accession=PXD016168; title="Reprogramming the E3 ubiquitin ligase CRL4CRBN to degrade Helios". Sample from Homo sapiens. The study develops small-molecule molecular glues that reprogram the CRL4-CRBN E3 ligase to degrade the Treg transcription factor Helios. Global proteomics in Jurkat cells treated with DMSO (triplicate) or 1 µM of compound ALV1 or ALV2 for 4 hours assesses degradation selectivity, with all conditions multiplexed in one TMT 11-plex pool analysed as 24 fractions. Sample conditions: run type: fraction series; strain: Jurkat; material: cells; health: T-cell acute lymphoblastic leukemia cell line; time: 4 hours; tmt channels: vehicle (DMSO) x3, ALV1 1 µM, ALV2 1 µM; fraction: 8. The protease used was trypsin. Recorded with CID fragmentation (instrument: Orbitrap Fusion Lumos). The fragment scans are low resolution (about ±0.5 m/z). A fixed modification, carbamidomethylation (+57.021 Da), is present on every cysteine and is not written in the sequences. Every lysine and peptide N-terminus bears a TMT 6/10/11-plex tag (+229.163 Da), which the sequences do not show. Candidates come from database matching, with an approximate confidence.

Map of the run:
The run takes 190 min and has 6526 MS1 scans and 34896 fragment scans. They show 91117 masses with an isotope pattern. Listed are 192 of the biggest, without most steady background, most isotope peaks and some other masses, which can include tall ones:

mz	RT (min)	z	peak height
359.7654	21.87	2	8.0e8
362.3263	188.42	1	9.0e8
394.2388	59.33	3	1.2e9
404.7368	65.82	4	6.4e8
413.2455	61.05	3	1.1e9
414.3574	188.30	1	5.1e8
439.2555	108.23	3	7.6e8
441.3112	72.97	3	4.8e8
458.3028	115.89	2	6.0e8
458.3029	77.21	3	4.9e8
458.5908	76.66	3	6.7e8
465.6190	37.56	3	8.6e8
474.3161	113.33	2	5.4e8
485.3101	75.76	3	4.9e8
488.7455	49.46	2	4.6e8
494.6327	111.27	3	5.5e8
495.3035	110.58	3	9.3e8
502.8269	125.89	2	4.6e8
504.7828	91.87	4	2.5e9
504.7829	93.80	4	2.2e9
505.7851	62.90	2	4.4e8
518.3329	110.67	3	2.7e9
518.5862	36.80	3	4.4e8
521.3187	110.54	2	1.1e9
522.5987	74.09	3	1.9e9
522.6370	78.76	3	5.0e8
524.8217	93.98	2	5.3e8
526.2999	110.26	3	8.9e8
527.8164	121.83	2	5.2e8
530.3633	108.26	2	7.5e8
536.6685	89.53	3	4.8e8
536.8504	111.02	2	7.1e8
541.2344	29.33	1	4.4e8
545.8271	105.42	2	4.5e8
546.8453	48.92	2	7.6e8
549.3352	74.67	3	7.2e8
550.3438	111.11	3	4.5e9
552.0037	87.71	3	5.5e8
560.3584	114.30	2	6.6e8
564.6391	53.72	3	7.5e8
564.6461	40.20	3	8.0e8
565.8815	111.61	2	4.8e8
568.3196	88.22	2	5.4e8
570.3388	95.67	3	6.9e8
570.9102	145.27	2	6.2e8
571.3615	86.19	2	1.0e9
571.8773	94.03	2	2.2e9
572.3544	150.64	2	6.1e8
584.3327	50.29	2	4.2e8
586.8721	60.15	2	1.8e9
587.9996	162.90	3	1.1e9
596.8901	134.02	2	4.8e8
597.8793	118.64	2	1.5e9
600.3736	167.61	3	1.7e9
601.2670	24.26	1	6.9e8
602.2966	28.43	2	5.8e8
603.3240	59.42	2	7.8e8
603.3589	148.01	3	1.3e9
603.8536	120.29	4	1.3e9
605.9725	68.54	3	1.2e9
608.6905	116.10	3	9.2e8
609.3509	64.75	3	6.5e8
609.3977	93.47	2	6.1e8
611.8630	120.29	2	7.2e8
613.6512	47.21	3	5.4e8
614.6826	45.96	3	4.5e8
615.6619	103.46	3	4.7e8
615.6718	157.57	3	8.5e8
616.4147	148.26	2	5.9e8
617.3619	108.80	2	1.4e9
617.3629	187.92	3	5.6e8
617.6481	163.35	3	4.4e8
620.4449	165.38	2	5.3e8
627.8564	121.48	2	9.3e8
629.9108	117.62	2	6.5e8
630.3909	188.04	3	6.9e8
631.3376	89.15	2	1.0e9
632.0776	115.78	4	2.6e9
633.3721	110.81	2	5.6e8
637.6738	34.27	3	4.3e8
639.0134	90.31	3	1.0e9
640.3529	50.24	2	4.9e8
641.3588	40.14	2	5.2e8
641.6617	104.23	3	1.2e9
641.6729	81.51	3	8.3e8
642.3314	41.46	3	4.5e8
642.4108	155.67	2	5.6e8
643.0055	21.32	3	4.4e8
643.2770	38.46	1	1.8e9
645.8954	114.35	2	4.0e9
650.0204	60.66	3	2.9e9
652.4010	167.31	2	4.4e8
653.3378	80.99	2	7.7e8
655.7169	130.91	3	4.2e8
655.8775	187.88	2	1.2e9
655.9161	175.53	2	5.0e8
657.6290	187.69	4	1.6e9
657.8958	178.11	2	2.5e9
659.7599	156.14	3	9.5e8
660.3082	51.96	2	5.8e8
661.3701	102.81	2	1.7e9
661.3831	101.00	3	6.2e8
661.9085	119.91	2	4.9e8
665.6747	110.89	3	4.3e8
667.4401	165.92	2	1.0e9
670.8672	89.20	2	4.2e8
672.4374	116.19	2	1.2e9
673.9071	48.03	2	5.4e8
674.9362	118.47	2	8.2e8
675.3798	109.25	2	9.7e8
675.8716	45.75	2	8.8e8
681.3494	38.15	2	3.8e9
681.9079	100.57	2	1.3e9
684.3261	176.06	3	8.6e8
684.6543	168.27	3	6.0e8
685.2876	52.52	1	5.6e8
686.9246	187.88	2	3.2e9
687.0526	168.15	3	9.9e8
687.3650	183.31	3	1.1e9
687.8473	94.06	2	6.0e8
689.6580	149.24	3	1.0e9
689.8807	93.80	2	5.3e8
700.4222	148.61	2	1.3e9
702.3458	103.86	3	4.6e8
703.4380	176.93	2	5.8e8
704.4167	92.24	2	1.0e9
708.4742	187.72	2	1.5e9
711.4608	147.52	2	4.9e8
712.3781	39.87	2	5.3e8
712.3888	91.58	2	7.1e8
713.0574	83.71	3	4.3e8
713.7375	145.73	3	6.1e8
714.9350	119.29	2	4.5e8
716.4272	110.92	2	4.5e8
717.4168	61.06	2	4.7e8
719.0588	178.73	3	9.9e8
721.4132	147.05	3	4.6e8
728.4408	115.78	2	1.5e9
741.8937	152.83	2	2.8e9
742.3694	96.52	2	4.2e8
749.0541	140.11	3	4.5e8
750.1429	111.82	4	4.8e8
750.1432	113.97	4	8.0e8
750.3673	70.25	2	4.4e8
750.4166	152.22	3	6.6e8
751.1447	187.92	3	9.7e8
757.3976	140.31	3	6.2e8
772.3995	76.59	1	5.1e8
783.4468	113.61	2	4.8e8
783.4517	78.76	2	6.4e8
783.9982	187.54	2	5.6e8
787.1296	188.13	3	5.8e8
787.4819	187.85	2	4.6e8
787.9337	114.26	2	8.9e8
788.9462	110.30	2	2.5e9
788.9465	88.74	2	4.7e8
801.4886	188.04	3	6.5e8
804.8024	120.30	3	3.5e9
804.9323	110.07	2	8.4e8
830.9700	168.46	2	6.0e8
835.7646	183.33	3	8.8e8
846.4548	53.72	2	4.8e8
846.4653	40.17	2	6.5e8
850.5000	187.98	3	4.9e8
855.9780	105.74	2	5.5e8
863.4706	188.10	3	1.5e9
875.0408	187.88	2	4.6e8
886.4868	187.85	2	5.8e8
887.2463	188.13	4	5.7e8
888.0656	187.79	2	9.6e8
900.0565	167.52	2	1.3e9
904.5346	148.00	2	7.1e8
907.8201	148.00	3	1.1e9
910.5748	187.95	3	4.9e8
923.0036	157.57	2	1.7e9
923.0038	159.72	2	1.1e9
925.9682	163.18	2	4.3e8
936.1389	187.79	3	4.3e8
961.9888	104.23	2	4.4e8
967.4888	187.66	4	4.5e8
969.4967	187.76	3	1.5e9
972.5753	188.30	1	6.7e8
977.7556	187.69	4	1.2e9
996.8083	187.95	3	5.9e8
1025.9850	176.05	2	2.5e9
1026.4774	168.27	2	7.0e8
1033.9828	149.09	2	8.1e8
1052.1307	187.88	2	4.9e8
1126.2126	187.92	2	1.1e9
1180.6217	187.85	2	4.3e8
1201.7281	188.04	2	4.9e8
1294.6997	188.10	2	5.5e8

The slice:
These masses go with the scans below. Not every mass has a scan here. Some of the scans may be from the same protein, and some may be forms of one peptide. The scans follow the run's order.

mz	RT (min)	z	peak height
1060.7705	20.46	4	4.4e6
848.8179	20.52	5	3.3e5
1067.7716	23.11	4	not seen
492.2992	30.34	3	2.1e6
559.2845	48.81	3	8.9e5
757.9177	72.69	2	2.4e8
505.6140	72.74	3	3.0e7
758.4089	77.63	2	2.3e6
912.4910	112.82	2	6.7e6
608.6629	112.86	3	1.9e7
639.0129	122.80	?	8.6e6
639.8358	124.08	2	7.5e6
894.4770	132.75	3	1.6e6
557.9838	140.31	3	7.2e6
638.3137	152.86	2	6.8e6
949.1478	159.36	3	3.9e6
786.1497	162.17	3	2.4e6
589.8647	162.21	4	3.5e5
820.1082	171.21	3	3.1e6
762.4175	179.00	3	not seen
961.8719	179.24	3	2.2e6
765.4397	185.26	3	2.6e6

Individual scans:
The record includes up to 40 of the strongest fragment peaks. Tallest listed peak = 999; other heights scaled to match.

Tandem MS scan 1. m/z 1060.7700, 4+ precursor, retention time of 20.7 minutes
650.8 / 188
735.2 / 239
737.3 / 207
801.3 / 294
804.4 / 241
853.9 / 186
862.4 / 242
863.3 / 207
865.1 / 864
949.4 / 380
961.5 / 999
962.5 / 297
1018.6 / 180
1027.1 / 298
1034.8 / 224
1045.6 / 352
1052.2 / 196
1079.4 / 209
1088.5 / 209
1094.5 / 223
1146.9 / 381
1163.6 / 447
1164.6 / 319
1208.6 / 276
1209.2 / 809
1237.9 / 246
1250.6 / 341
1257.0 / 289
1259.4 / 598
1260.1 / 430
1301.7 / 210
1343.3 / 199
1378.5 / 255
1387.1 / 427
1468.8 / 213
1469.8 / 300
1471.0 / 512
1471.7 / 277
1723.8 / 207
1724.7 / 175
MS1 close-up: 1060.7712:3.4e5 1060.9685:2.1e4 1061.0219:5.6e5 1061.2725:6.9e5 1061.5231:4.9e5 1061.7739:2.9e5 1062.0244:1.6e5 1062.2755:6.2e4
Sequences that fit:
- TQSEESRPQSLQQPATSTTETPASPAHTTPQTQSTSGR, 90%
From: Cyclic AMP-dependent transcription factor ATF-2 (ATF2, P15336)
Ions assigned:
- y9, 961.5
- b13^2+, 865.1
- b21^2+, 1259.4
- b26^2+, 1471.0
- y11, 1163.6
- b24^2+, 1387.1
- b15^2+, 949.4
- y11 isotope, 1164.6
- y9 isotope, 962.5
- b12^2+, 801.3
- y25^2+, 1257.0
- b20^2+ or y24^2+, 1208.6
- y17^2+, 862.4
- b5, 804.4
- y14^2+, 735.2
- y14, 1468.8
- b11^2+, 737.3
- y17, 1723.8
- b23^2+, 1343.3
- y12^2+, 650.8
- y17 isotope, 1724.7

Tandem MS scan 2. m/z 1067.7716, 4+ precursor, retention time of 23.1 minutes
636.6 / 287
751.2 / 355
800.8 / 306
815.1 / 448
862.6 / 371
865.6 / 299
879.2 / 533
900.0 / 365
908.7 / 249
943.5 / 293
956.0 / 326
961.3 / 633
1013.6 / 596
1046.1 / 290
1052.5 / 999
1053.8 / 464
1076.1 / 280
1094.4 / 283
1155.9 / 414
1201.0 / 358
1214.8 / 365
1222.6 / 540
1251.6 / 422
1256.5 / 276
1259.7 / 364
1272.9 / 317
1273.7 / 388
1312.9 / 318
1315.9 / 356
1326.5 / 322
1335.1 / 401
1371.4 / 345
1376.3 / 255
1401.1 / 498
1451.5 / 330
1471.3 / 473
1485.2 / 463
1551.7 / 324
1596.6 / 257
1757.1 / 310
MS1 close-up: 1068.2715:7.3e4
Sequences that fit:
- TQSEESRPQS[Formyl]LQQPATSTTETPASPAHTTPQTQSTSGR, 15%
- TQS[Formyl]EESRPQSLQQPATSTTETPASPAHTTPQTQSTSGR, 10%
- TQSEES[Formyl]RPQSLQQPATSTTETPASPAHTTPQTQSTSGR, 10%
- T[Formyl]QSEESRPQSLQQPATSTTETPASPAHTTPQTQSTSGR, 5%
Localization is not certain.
From: Cyclic AMP-dependent transcription factor ATF-2 (ATF2, P15336), if the peptide is right
Ions assigned (top candidate):
- y9 or y28^3+, 961.3
- b16^2+, 1013.6
- b20^2+, 1222.6
- b13^2+, 879.2
- b24^2+, 1401.1
- b26^2+, 1485.2
- b12^2+, 815.1
- y33^3+, 1155.9
- y17^2+, 862.6
- b11^2+, 751.2
- b21^2+ or b9, 1272.9
- y9-H2O, 943.5
- y25^2+, 1256.5

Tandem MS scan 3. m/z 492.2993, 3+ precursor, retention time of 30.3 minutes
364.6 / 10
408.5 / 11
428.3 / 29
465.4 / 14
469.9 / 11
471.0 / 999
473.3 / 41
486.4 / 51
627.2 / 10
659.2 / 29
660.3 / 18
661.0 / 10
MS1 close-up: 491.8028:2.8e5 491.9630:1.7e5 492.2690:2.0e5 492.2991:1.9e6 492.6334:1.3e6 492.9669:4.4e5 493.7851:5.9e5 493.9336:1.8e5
Sequences that fit:
- RVEIQM[Oxidation]PK, 75%
From: Septin-9 (SEPTIN9, Q9UHD8), if the peptide is right
Ions assigned:
- parent-H2O^3+, 486.4
- y2, 473.3
- b5^2+, 428.3

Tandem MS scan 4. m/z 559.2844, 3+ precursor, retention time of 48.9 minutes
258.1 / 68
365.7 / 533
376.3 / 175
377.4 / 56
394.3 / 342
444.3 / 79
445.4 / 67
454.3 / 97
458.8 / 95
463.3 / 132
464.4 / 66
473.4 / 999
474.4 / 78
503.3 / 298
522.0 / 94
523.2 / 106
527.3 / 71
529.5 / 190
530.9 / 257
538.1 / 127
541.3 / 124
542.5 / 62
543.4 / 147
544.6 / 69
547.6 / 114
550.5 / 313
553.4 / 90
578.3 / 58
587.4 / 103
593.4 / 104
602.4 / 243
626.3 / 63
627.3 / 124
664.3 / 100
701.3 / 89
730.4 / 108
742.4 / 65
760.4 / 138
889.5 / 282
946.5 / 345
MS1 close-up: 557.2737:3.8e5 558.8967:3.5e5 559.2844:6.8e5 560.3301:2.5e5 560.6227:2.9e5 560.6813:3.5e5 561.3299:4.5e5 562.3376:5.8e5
Sequences that fit:
- CIPCEGPCPK, 99%
From: Insulin-like growth factor 1 receptor (IGF1R, P08069)
Ions assigned:
- y2, 473.4
- y4^2+, 365.7
- b6, 946.5
- y5^2+, 394.3
- b2, 503.3
- b5, 889.5
- b8^2+, 602.4
- y1, 376.3
- b4, 760.4
- y4, 730.4
- b8-H2O^2+, 593.4
- y8^2+, 587.4
- y6^2+, 458.8
- parent-H2O^3+, 553.4
- y2 isotope, 474.4
- b4-H2O, 742.4
- y8-H2O^2+, 578.3
- y1 isotope, 377.4

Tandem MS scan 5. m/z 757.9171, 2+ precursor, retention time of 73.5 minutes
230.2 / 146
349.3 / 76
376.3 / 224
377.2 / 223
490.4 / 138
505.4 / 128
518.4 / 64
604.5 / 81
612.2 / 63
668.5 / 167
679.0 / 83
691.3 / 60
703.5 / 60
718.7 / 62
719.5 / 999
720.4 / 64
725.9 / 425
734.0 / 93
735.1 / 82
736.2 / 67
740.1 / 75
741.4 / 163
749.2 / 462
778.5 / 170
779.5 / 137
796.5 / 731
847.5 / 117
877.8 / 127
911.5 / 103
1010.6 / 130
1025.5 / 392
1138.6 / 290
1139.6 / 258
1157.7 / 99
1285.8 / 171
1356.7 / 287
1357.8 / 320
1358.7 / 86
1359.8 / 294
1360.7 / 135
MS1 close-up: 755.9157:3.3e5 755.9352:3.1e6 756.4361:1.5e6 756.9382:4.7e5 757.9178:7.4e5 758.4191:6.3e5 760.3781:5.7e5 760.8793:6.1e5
Sequences that fit:
- FINDQYEK, 99%
From: Septin-9 (SEPTIN9, Q9UHD8)
Ions assigned:
- b4, 719.5
- y4, 796.5
- parent-H2O^2+, 749.2
- y6, 1025.5
- y7, 1138.6
- y1, 376.3
- y4-H2O, 778.5
- y3, 668.5
- b2, 490.4
- b6, 1010.6
- y2, 505.4
- b5, 847.5
- y5, 911.5
- b3, 604.5
- a1, 349.3
- b4 isotope, 720.4

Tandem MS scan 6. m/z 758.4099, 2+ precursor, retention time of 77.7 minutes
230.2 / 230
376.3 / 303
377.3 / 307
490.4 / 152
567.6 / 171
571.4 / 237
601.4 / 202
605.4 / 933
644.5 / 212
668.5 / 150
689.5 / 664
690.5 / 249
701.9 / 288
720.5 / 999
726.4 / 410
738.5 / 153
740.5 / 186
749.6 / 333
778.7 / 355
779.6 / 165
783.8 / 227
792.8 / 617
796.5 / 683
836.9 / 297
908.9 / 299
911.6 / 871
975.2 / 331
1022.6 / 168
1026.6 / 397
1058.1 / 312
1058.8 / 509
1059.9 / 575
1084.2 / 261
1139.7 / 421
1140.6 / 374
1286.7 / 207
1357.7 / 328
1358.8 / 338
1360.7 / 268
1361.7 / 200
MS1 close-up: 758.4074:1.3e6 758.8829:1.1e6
Compared with scan 5, the neutral mass is about 0.99 Da heavier. Shared peaks include that scan's b2, y1, y3, y4 and y5.
Sequences that fit:
- FIN[Deamidated]DQYEK, 99%
From: Septin-9 (SEPTIN9, Q9UHD8)
Ions assigned:
- b4, 720.5
- b3, 605.4
- y5, 911.6
- y4, 796.5
- y7, 1139.7
- y6, 1026.6
- parent-H2O^2+, 749.6
- b1, 377.3
- y1, 376.3
- b2, 490.4
- y3, 668.5

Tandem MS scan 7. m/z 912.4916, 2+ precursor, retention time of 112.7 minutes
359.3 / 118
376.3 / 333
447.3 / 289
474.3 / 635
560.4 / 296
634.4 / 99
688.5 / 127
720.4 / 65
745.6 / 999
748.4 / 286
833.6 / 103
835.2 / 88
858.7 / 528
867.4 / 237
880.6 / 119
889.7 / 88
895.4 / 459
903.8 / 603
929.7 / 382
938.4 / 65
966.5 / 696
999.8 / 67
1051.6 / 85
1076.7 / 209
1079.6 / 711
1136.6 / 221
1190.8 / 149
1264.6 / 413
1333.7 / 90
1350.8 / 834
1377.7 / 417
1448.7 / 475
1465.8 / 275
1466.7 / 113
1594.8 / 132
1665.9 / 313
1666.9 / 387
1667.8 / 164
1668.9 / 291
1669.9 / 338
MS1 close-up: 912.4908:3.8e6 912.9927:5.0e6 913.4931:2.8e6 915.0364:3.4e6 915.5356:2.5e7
Sequences that fit:
- EDCNFALGQLAK, 99%
From: DIS3-like exonuclease 2 (DIS3L2, Q8IYB7)
Ions assigned:
- y5, 745.6
- y10, 1350.8
- b7, 1079.6
- b6, 966.5
- b2, 474.3
- parent-H2O^2+, 903.8
- y6, 858.7
- b11, 1448.7
- b5, 895.4
- b10, 1377.7
- b9, 1264.6
- y7, 929.7
- y1, 376.3
- y3, 560.4
- y2, 447.3
- b4, 748.4
- y11, 1465.8
- a5, 867.4
- b8, 1136.6
- y8, 1076.7
- y9, 1190.8
- y4, 688.5
- b1, 359.3
- y11 isotope, 1466.7
- b3, 634.4
- y10-NH3, 1333.7
- a7, 1051.6
- a4, 720.4
- a6, 938.4

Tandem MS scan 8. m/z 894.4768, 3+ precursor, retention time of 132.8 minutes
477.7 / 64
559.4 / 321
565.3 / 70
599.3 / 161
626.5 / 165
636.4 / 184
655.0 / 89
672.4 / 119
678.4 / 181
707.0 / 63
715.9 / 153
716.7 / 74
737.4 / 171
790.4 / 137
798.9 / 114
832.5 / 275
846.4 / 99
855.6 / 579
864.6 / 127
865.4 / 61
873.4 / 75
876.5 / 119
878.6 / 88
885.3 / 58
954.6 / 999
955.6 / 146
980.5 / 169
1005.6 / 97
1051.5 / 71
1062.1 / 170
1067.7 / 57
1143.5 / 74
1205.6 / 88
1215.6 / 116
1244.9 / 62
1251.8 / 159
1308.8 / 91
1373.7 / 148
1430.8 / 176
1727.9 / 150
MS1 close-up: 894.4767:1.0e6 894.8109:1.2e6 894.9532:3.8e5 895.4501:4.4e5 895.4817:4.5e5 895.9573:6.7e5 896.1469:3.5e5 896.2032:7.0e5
Sequences that fit:
- MTSSPVGPGTASAGPSLPGGALPTSVR, 90%
From: Nuclear receptor coactivator 6 (NCOA6, Q14686)
Ions assigned:
- y10, 954.6
- b17-H2O^2+, 855.6
- y5, 559.4
- b6, 832.5
- b4, 636.4
- b13-H2O^2+, 678.4
- b14, 1430.8
- b22^2+, 1062.1
- y13^2+, 626.5
- y13, 1251.8
- b14^2+, 715.9
- b17, 1727.9
- b13, 1373.7
- y10 isotope, 955.6
- b17^2+, 864.6
- y6, 672.4
- b11, 1215.6
- b16-H2O^2+, 798.9
- b21^2+, 1005.6
- y14, 1308.8
- y14^2+, 655.0
- y10^2+, 477.7
- b14-H2O^2+, 707.0
- y11, 1067.7

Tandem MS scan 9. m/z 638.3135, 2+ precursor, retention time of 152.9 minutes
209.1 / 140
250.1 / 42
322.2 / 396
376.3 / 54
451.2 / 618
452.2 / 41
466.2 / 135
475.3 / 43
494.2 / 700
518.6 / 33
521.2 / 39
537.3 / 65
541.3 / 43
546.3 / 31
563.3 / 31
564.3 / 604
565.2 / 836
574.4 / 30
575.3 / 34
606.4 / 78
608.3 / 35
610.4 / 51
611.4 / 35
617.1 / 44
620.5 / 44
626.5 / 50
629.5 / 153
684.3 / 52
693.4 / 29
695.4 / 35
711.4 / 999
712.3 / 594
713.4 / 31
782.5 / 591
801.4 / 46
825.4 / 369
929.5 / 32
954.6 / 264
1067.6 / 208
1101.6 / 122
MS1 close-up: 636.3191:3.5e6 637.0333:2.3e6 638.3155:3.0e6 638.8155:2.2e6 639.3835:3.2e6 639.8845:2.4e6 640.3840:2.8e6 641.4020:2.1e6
Sequences that fit: no peptide assigned

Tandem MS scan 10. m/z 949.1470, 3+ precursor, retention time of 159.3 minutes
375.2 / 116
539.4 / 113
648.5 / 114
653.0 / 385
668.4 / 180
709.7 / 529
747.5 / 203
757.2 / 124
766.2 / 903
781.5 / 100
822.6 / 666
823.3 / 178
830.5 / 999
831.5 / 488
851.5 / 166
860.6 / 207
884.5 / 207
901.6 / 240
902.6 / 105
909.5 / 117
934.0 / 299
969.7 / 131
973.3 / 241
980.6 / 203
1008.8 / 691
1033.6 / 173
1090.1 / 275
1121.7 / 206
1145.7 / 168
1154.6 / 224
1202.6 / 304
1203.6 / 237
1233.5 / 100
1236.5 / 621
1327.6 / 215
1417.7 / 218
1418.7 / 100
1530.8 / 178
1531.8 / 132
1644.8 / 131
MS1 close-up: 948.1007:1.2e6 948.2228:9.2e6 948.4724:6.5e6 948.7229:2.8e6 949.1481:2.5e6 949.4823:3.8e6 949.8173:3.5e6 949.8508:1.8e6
Sequences that fit:
- AEADTDSDAQALLLGDEAPSSAISLR, 90%
From: Aminopeptidase RNPEPL1 (RNPEPL1, Q9HAU8)
Ions assigned:
- y8, 830.5
- b13^2+, 766.2
- b18^2+, 1008.8
- b14^2+, 822.6
- b23^2+, 1236.5
- b12^2+, 709.7
- y8 isotope, 831.5
- b11^2+, 653.0
- y12, 1202.6
- b17^2+, 973.3
- y9, 901.6
- y12 isotope, 1203.6
- b12, 1417.7
- y9-NH3, 884.5
- b13, 1530.8
- y11, 1145.7
- b13 isotope, 1531.8
- b13-H2O^2+, 757.2
- y3, 375.2
- y9 isotope, 902.6
- b10, 1233.5
- b12 isotope, 1418.7

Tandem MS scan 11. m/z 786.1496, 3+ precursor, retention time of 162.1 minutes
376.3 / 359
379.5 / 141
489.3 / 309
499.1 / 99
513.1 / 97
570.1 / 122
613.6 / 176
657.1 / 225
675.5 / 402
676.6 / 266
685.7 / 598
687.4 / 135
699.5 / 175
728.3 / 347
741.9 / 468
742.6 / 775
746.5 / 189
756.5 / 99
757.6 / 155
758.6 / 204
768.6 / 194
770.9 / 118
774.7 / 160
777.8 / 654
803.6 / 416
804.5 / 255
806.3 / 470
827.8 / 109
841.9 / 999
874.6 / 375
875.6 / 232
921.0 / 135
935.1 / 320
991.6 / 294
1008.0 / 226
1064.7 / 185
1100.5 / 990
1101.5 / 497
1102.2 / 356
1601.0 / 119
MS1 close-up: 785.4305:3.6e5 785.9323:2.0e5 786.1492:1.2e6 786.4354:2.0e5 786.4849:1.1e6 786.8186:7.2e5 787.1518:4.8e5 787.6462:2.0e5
Sequences that fit:
- LGKPGLGGSSGLAGAWLK, 99%
From: Methylated-DNA--protein-cysteine methyltransferase (MGMT, P16455)
Ions assigned:
- b15^2+, 841.9
- b13^2+, 777.8
- b11^2+, 685.7
- b14^2+, 806.3
- b12^2+, 741.9
- y5, 803.6
- y3, 675.5
- y6, 874.6
- y1, 376.3
- y2, 489.3
- y5 isotope, 804.5
- y6 isotope, 875.6
- y17^2+, 1008.0
- b10^2+, 657.1
- b13-H2O^2+, 768.6
- y4, 746.5
- b7-NH3, 1064.7
- b9^2+, 613.6
- b3, 757.6
- b3^2+, 379.5
- b8^2+, 570.1
- b6^2+, 513.1

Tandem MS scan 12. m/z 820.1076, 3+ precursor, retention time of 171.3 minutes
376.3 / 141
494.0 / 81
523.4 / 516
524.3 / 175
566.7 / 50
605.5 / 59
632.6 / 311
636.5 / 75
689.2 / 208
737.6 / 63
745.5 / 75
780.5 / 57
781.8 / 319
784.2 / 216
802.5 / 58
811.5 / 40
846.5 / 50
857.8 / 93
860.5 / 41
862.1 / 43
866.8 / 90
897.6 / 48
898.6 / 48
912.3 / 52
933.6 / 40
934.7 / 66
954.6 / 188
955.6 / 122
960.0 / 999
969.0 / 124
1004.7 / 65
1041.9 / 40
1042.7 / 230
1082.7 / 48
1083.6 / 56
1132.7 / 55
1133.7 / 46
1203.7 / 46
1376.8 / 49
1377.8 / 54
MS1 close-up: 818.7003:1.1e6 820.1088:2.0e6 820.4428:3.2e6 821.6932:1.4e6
Sequences that fit:
- TIDSVTSAQMLQGCTIFK, 99%
From: Insulin-like growth factor 1 receptor (IGF1R, P08069)
Ions assigned:
- y2, 523.4
- b13^2+, 781.8
- b10^2+, 632.6
- b11^2+, 689.2
- y6, 954.6
- y2 isotope, 524.3
- y1, 376.3
- b16^2+, 969.0
- y6 isotope, 955.6
- y13^2+, 857.8
- b5, 745.5
- y3, 636.5
- b8, 1004.7
- y4, 737.6
- b9, 1132.7
- b6, 846.5
- b11, 1376.8
- y5, 897.6
- y7, 1082.7
- b9 isotope, 1133.7
- b7, 933.6

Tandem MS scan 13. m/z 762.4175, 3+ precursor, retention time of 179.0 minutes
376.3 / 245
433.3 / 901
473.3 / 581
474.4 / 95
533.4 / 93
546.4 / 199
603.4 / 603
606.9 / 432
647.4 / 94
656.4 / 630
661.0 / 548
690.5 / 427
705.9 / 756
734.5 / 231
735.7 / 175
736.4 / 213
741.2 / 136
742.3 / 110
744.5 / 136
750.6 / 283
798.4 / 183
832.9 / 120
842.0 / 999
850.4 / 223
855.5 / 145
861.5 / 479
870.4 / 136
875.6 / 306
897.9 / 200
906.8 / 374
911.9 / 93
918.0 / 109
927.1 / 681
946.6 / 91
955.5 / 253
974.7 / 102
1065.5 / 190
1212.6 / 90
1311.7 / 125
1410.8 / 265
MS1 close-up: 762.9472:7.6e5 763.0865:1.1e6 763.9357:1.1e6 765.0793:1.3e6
Sequences that fit:
- QGFEFNIM[Oxidation]VVGQSGLGK, 99%
From: Septin-9 (SEPTIN9, Q9UHD8)
Ions assigned:
- b13^2+, 842.0
- y2, 433.3
- b10^2+, 705.9
- b15^2+, 927.1
- b9^2+, 656.4
- y4, 603.4
- b14-H2O^2+, 861.5
- b8^2+, 606.9
- y5, 690.5
- y7, 875.6
- b10, 1410.8
- b16^2+ or y16-H2O^2+, 955.5
- y1, 376.3
- b11^2+, 734.5
- y3, 546.4
- b7, 1065.5
- b12^2+ or y13^2+, 798.4
- b14^2+, 870.4
- b9, 1311.7
- b13-H2O^2+, 832.9
- b15-H2O^2+, 918.0
- y8, 974.7
- b9-H2O^2+, 647.4
- b7^2+, 533.4
- b16-H2O^2+, 946.6
- b8, 1212.6

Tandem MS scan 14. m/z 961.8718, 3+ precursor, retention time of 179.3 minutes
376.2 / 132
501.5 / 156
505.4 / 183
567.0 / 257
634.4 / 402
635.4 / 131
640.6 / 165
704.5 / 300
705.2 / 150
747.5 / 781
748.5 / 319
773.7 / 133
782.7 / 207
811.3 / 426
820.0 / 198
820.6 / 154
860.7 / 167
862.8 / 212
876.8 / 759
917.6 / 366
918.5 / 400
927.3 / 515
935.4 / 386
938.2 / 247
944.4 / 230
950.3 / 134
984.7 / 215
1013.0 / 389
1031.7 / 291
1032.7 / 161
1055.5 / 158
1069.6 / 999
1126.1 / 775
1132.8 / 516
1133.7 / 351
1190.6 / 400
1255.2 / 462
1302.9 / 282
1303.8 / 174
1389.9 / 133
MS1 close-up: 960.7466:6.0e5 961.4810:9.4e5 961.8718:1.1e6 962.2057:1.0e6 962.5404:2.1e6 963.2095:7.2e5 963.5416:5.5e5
Sequences that fit:
- GPHLANSILFQSSGLTNGIIEEK, 99%
From: Guanine nucleotide-binding protein-like 3 (GNL3, Q9BVP2)
Ions assigned:
- y4, 747.5
- y14^2+ or b15^2+, 876.8
- y8 or b9, 1132.8
- b16^2+, 927.3
- y3, 634.4
- b21^2+, 1190.6
- b18^2+, 1013.0
- y6, 917.6
- y4 isotope, 748.5
- b11^2+, 704.5
- y7, 1031.7
- y10, 1302.9
- b9^2+ or y8^2+, 567.0
- b13-H2O^2+, 782.7
- b14^2+, 820.0
- y2, 505.4
- y10 isotope, 1303.8
- y5 or y22-H2O^3+, 860.7
- b10^2+, 640.6
- y7 isotope, 1032.7
- b8-H2O^2+, 501.5
- y11, 1389.9
- y1, 376.2
- y3 isotope, 635.4

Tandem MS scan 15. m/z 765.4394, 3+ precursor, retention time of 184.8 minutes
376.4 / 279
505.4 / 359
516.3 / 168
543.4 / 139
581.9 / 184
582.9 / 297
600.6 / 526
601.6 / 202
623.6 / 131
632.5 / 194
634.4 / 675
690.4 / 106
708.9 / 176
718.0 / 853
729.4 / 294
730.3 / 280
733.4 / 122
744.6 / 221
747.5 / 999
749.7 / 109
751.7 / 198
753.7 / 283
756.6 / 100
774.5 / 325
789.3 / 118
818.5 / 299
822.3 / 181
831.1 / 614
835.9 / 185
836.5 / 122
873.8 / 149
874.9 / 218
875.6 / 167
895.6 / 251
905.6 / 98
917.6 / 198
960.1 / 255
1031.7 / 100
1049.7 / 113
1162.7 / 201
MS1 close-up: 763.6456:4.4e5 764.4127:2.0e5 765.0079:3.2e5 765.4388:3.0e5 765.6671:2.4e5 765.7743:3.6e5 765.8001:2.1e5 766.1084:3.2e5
Relative to scan 14, the neutral mass is about 589.30 Da lighter. Shared peaks include scan 14's y1, y2, y3, y4, y6 and y7. Moved by the same mass, divided by the ion's charge: that scan's b16^2+ to 632.5 (b10^2+ here), b18^2+ to 718.0 (b12^2+ here), b21^2+ to 895.6 (b15^2+ here).
Sequences that fit:
- SILFQSSGLTNGIIEEK, 99%
From: Guanine nucleotide-binding protein-like 3 (GNL3, Q9BVP2)
Ions assigned:
- y4, 747.5
- b12^2+, 718.0
- y3, 634.4
- b14^2+, 831.1
- y2, 505.4
- b13^2+, 774.5
- b5, 818.5
- y4-H2O, 729.4
- y1, 376.4
- b16^2+, 960.1
- b15^2+, 895.6
- b9, 1162.7
- y6, 917.6
- b10^2+, 632.5
- b9^2+, 581.9
- y7^2+ or b8-H2O^2+, 516.3
- b3, 543.4
- y9^2+ or b10-H2O^2+, 623.6
- b8, 1049.7
- b4, 690.4
- y7, 1031.7
- b6, 905.6

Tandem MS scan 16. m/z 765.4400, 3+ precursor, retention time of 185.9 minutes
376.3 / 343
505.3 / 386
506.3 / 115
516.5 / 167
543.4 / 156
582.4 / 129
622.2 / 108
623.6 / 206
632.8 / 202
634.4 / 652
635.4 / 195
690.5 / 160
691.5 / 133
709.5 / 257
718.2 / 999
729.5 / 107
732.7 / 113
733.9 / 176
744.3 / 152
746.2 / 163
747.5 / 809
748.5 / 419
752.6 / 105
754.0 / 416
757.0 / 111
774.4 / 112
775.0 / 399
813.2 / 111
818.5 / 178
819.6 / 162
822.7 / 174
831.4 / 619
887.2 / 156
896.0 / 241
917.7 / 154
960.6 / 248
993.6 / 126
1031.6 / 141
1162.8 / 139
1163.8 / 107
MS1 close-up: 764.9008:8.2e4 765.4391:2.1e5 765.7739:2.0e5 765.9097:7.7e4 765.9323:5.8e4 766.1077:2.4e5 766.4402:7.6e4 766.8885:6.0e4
The same precursor as scan 15. Shared peaks include scan 15's b13^2+, b14^2+, y1, y2, y3, y4, y6 and y7.
Sequences that fit:
- SILFQSSGLTNGIIEEK, 99%
From: Guanine nucleotide-binding protein-like 3 (GNL3, Q9BVP2)
Ions assigned:
- b12^2+, 718.2
- y4, 747.5
- y3, 634.4
- b14^2+, 831.4
- y4 isotope, 748.5
- y2, 505.3
- y1, 376.3
- y9^2+ or b10-H2O^2+, 623.6
- y3 isotope, 635.4
- b5, 818.5
- y7^2+ or b8-H2O^2+, 516.5
- b4, 690.5
- b3, 543.4
- y6, 917.7
- y7, 1031.6
- b9, 1162.8
- y2 isotope, 506.3
- b13^2+, 774.4
- b9 isotope, 1163.8

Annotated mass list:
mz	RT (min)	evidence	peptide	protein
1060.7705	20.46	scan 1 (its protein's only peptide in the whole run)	TQSEESRPQSLQQPATSTTETPASPAHTTPQTQSTSGR	ATF2 (rests on one peptide)
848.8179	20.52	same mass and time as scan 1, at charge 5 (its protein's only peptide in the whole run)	TQSEESRPQSLQQPATSTTETPASPAHTTPQTQSTSGR	ATF2 (rests on one peptide)
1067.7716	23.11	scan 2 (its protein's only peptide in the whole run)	TQSEESRPQS[Formyl]LQQPATSTTETPASPAHTTPQTQSTSGR (only a guess)	ATF2, if the peptide is right (rests on one peptide)
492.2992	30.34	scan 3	RVEIQM[Oxidation]PK (uncertain)	SEPTIN9, if the peptide is right
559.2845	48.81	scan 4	CIPCEGPCPK	IGF1R
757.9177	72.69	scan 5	FINDQYEK	SEPTIN9
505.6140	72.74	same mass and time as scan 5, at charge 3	FINDQYEK	SEPTIN9
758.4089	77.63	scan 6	FIN[Deamidated]DQYEK	SEPTIN9
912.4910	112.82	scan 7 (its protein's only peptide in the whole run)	EDCNFALGQLAK	DIS3L2 (rests on one peptide)
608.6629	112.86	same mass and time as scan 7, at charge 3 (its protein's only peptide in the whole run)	EDCNFALGQLAK	DIS3L2 (rests on one peptide)
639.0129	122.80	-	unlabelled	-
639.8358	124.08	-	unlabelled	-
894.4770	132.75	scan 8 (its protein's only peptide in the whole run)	MTSSPVGPGTASAGPSLPGGALPTSVR	NCOA6 (rests on one peptide)
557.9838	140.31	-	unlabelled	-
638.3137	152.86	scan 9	unlabelled	-
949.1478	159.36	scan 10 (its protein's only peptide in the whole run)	AEADTDSDAQALLLGDEAPSSAISLR	RNPEPL1 (rests on one peptide)
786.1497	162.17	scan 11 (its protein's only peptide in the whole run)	LGKPGLGGSSGLAGAWLK	MGMT (rests on one peptide)
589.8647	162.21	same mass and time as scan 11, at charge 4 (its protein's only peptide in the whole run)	LGKPGLGGSSGLAGAWLK	MGMT (rests on one peptide)
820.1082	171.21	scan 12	TIDSVTSAQMLQGCTIFK	IGF1R
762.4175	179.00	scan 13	QGFEFNIM[Oxidation]VVGQSGLGK	SEPTIN9
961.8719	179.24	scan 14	GPHLANSILFQSSGLTNGIIEEK	GNL3
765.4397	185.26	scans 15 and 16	SILFQSSGLTNGIIEEK	GNL3

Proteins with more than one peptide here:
- Scans 4 and 12: 2 peptides of Insulin-like growth factor 1 receptor (IGF1R, P08069). These scans cover residues 321-330 and 340-357 of its 1367 residues.
- Scans 5, 6 and 13: 2 peptides of Septin-9 (SEPTIN9, Q9UHD8). These scans cover residues 295-311 and 382-389 of its 586 residues. Scan 3 may belong here too.
- Scans 14, 15 and 16: 2 peptides of Guanine nucleotide-binding protein-like 3 (GNL3, Q9BVP2). These scans cover residues 445-467 of its 549 residues.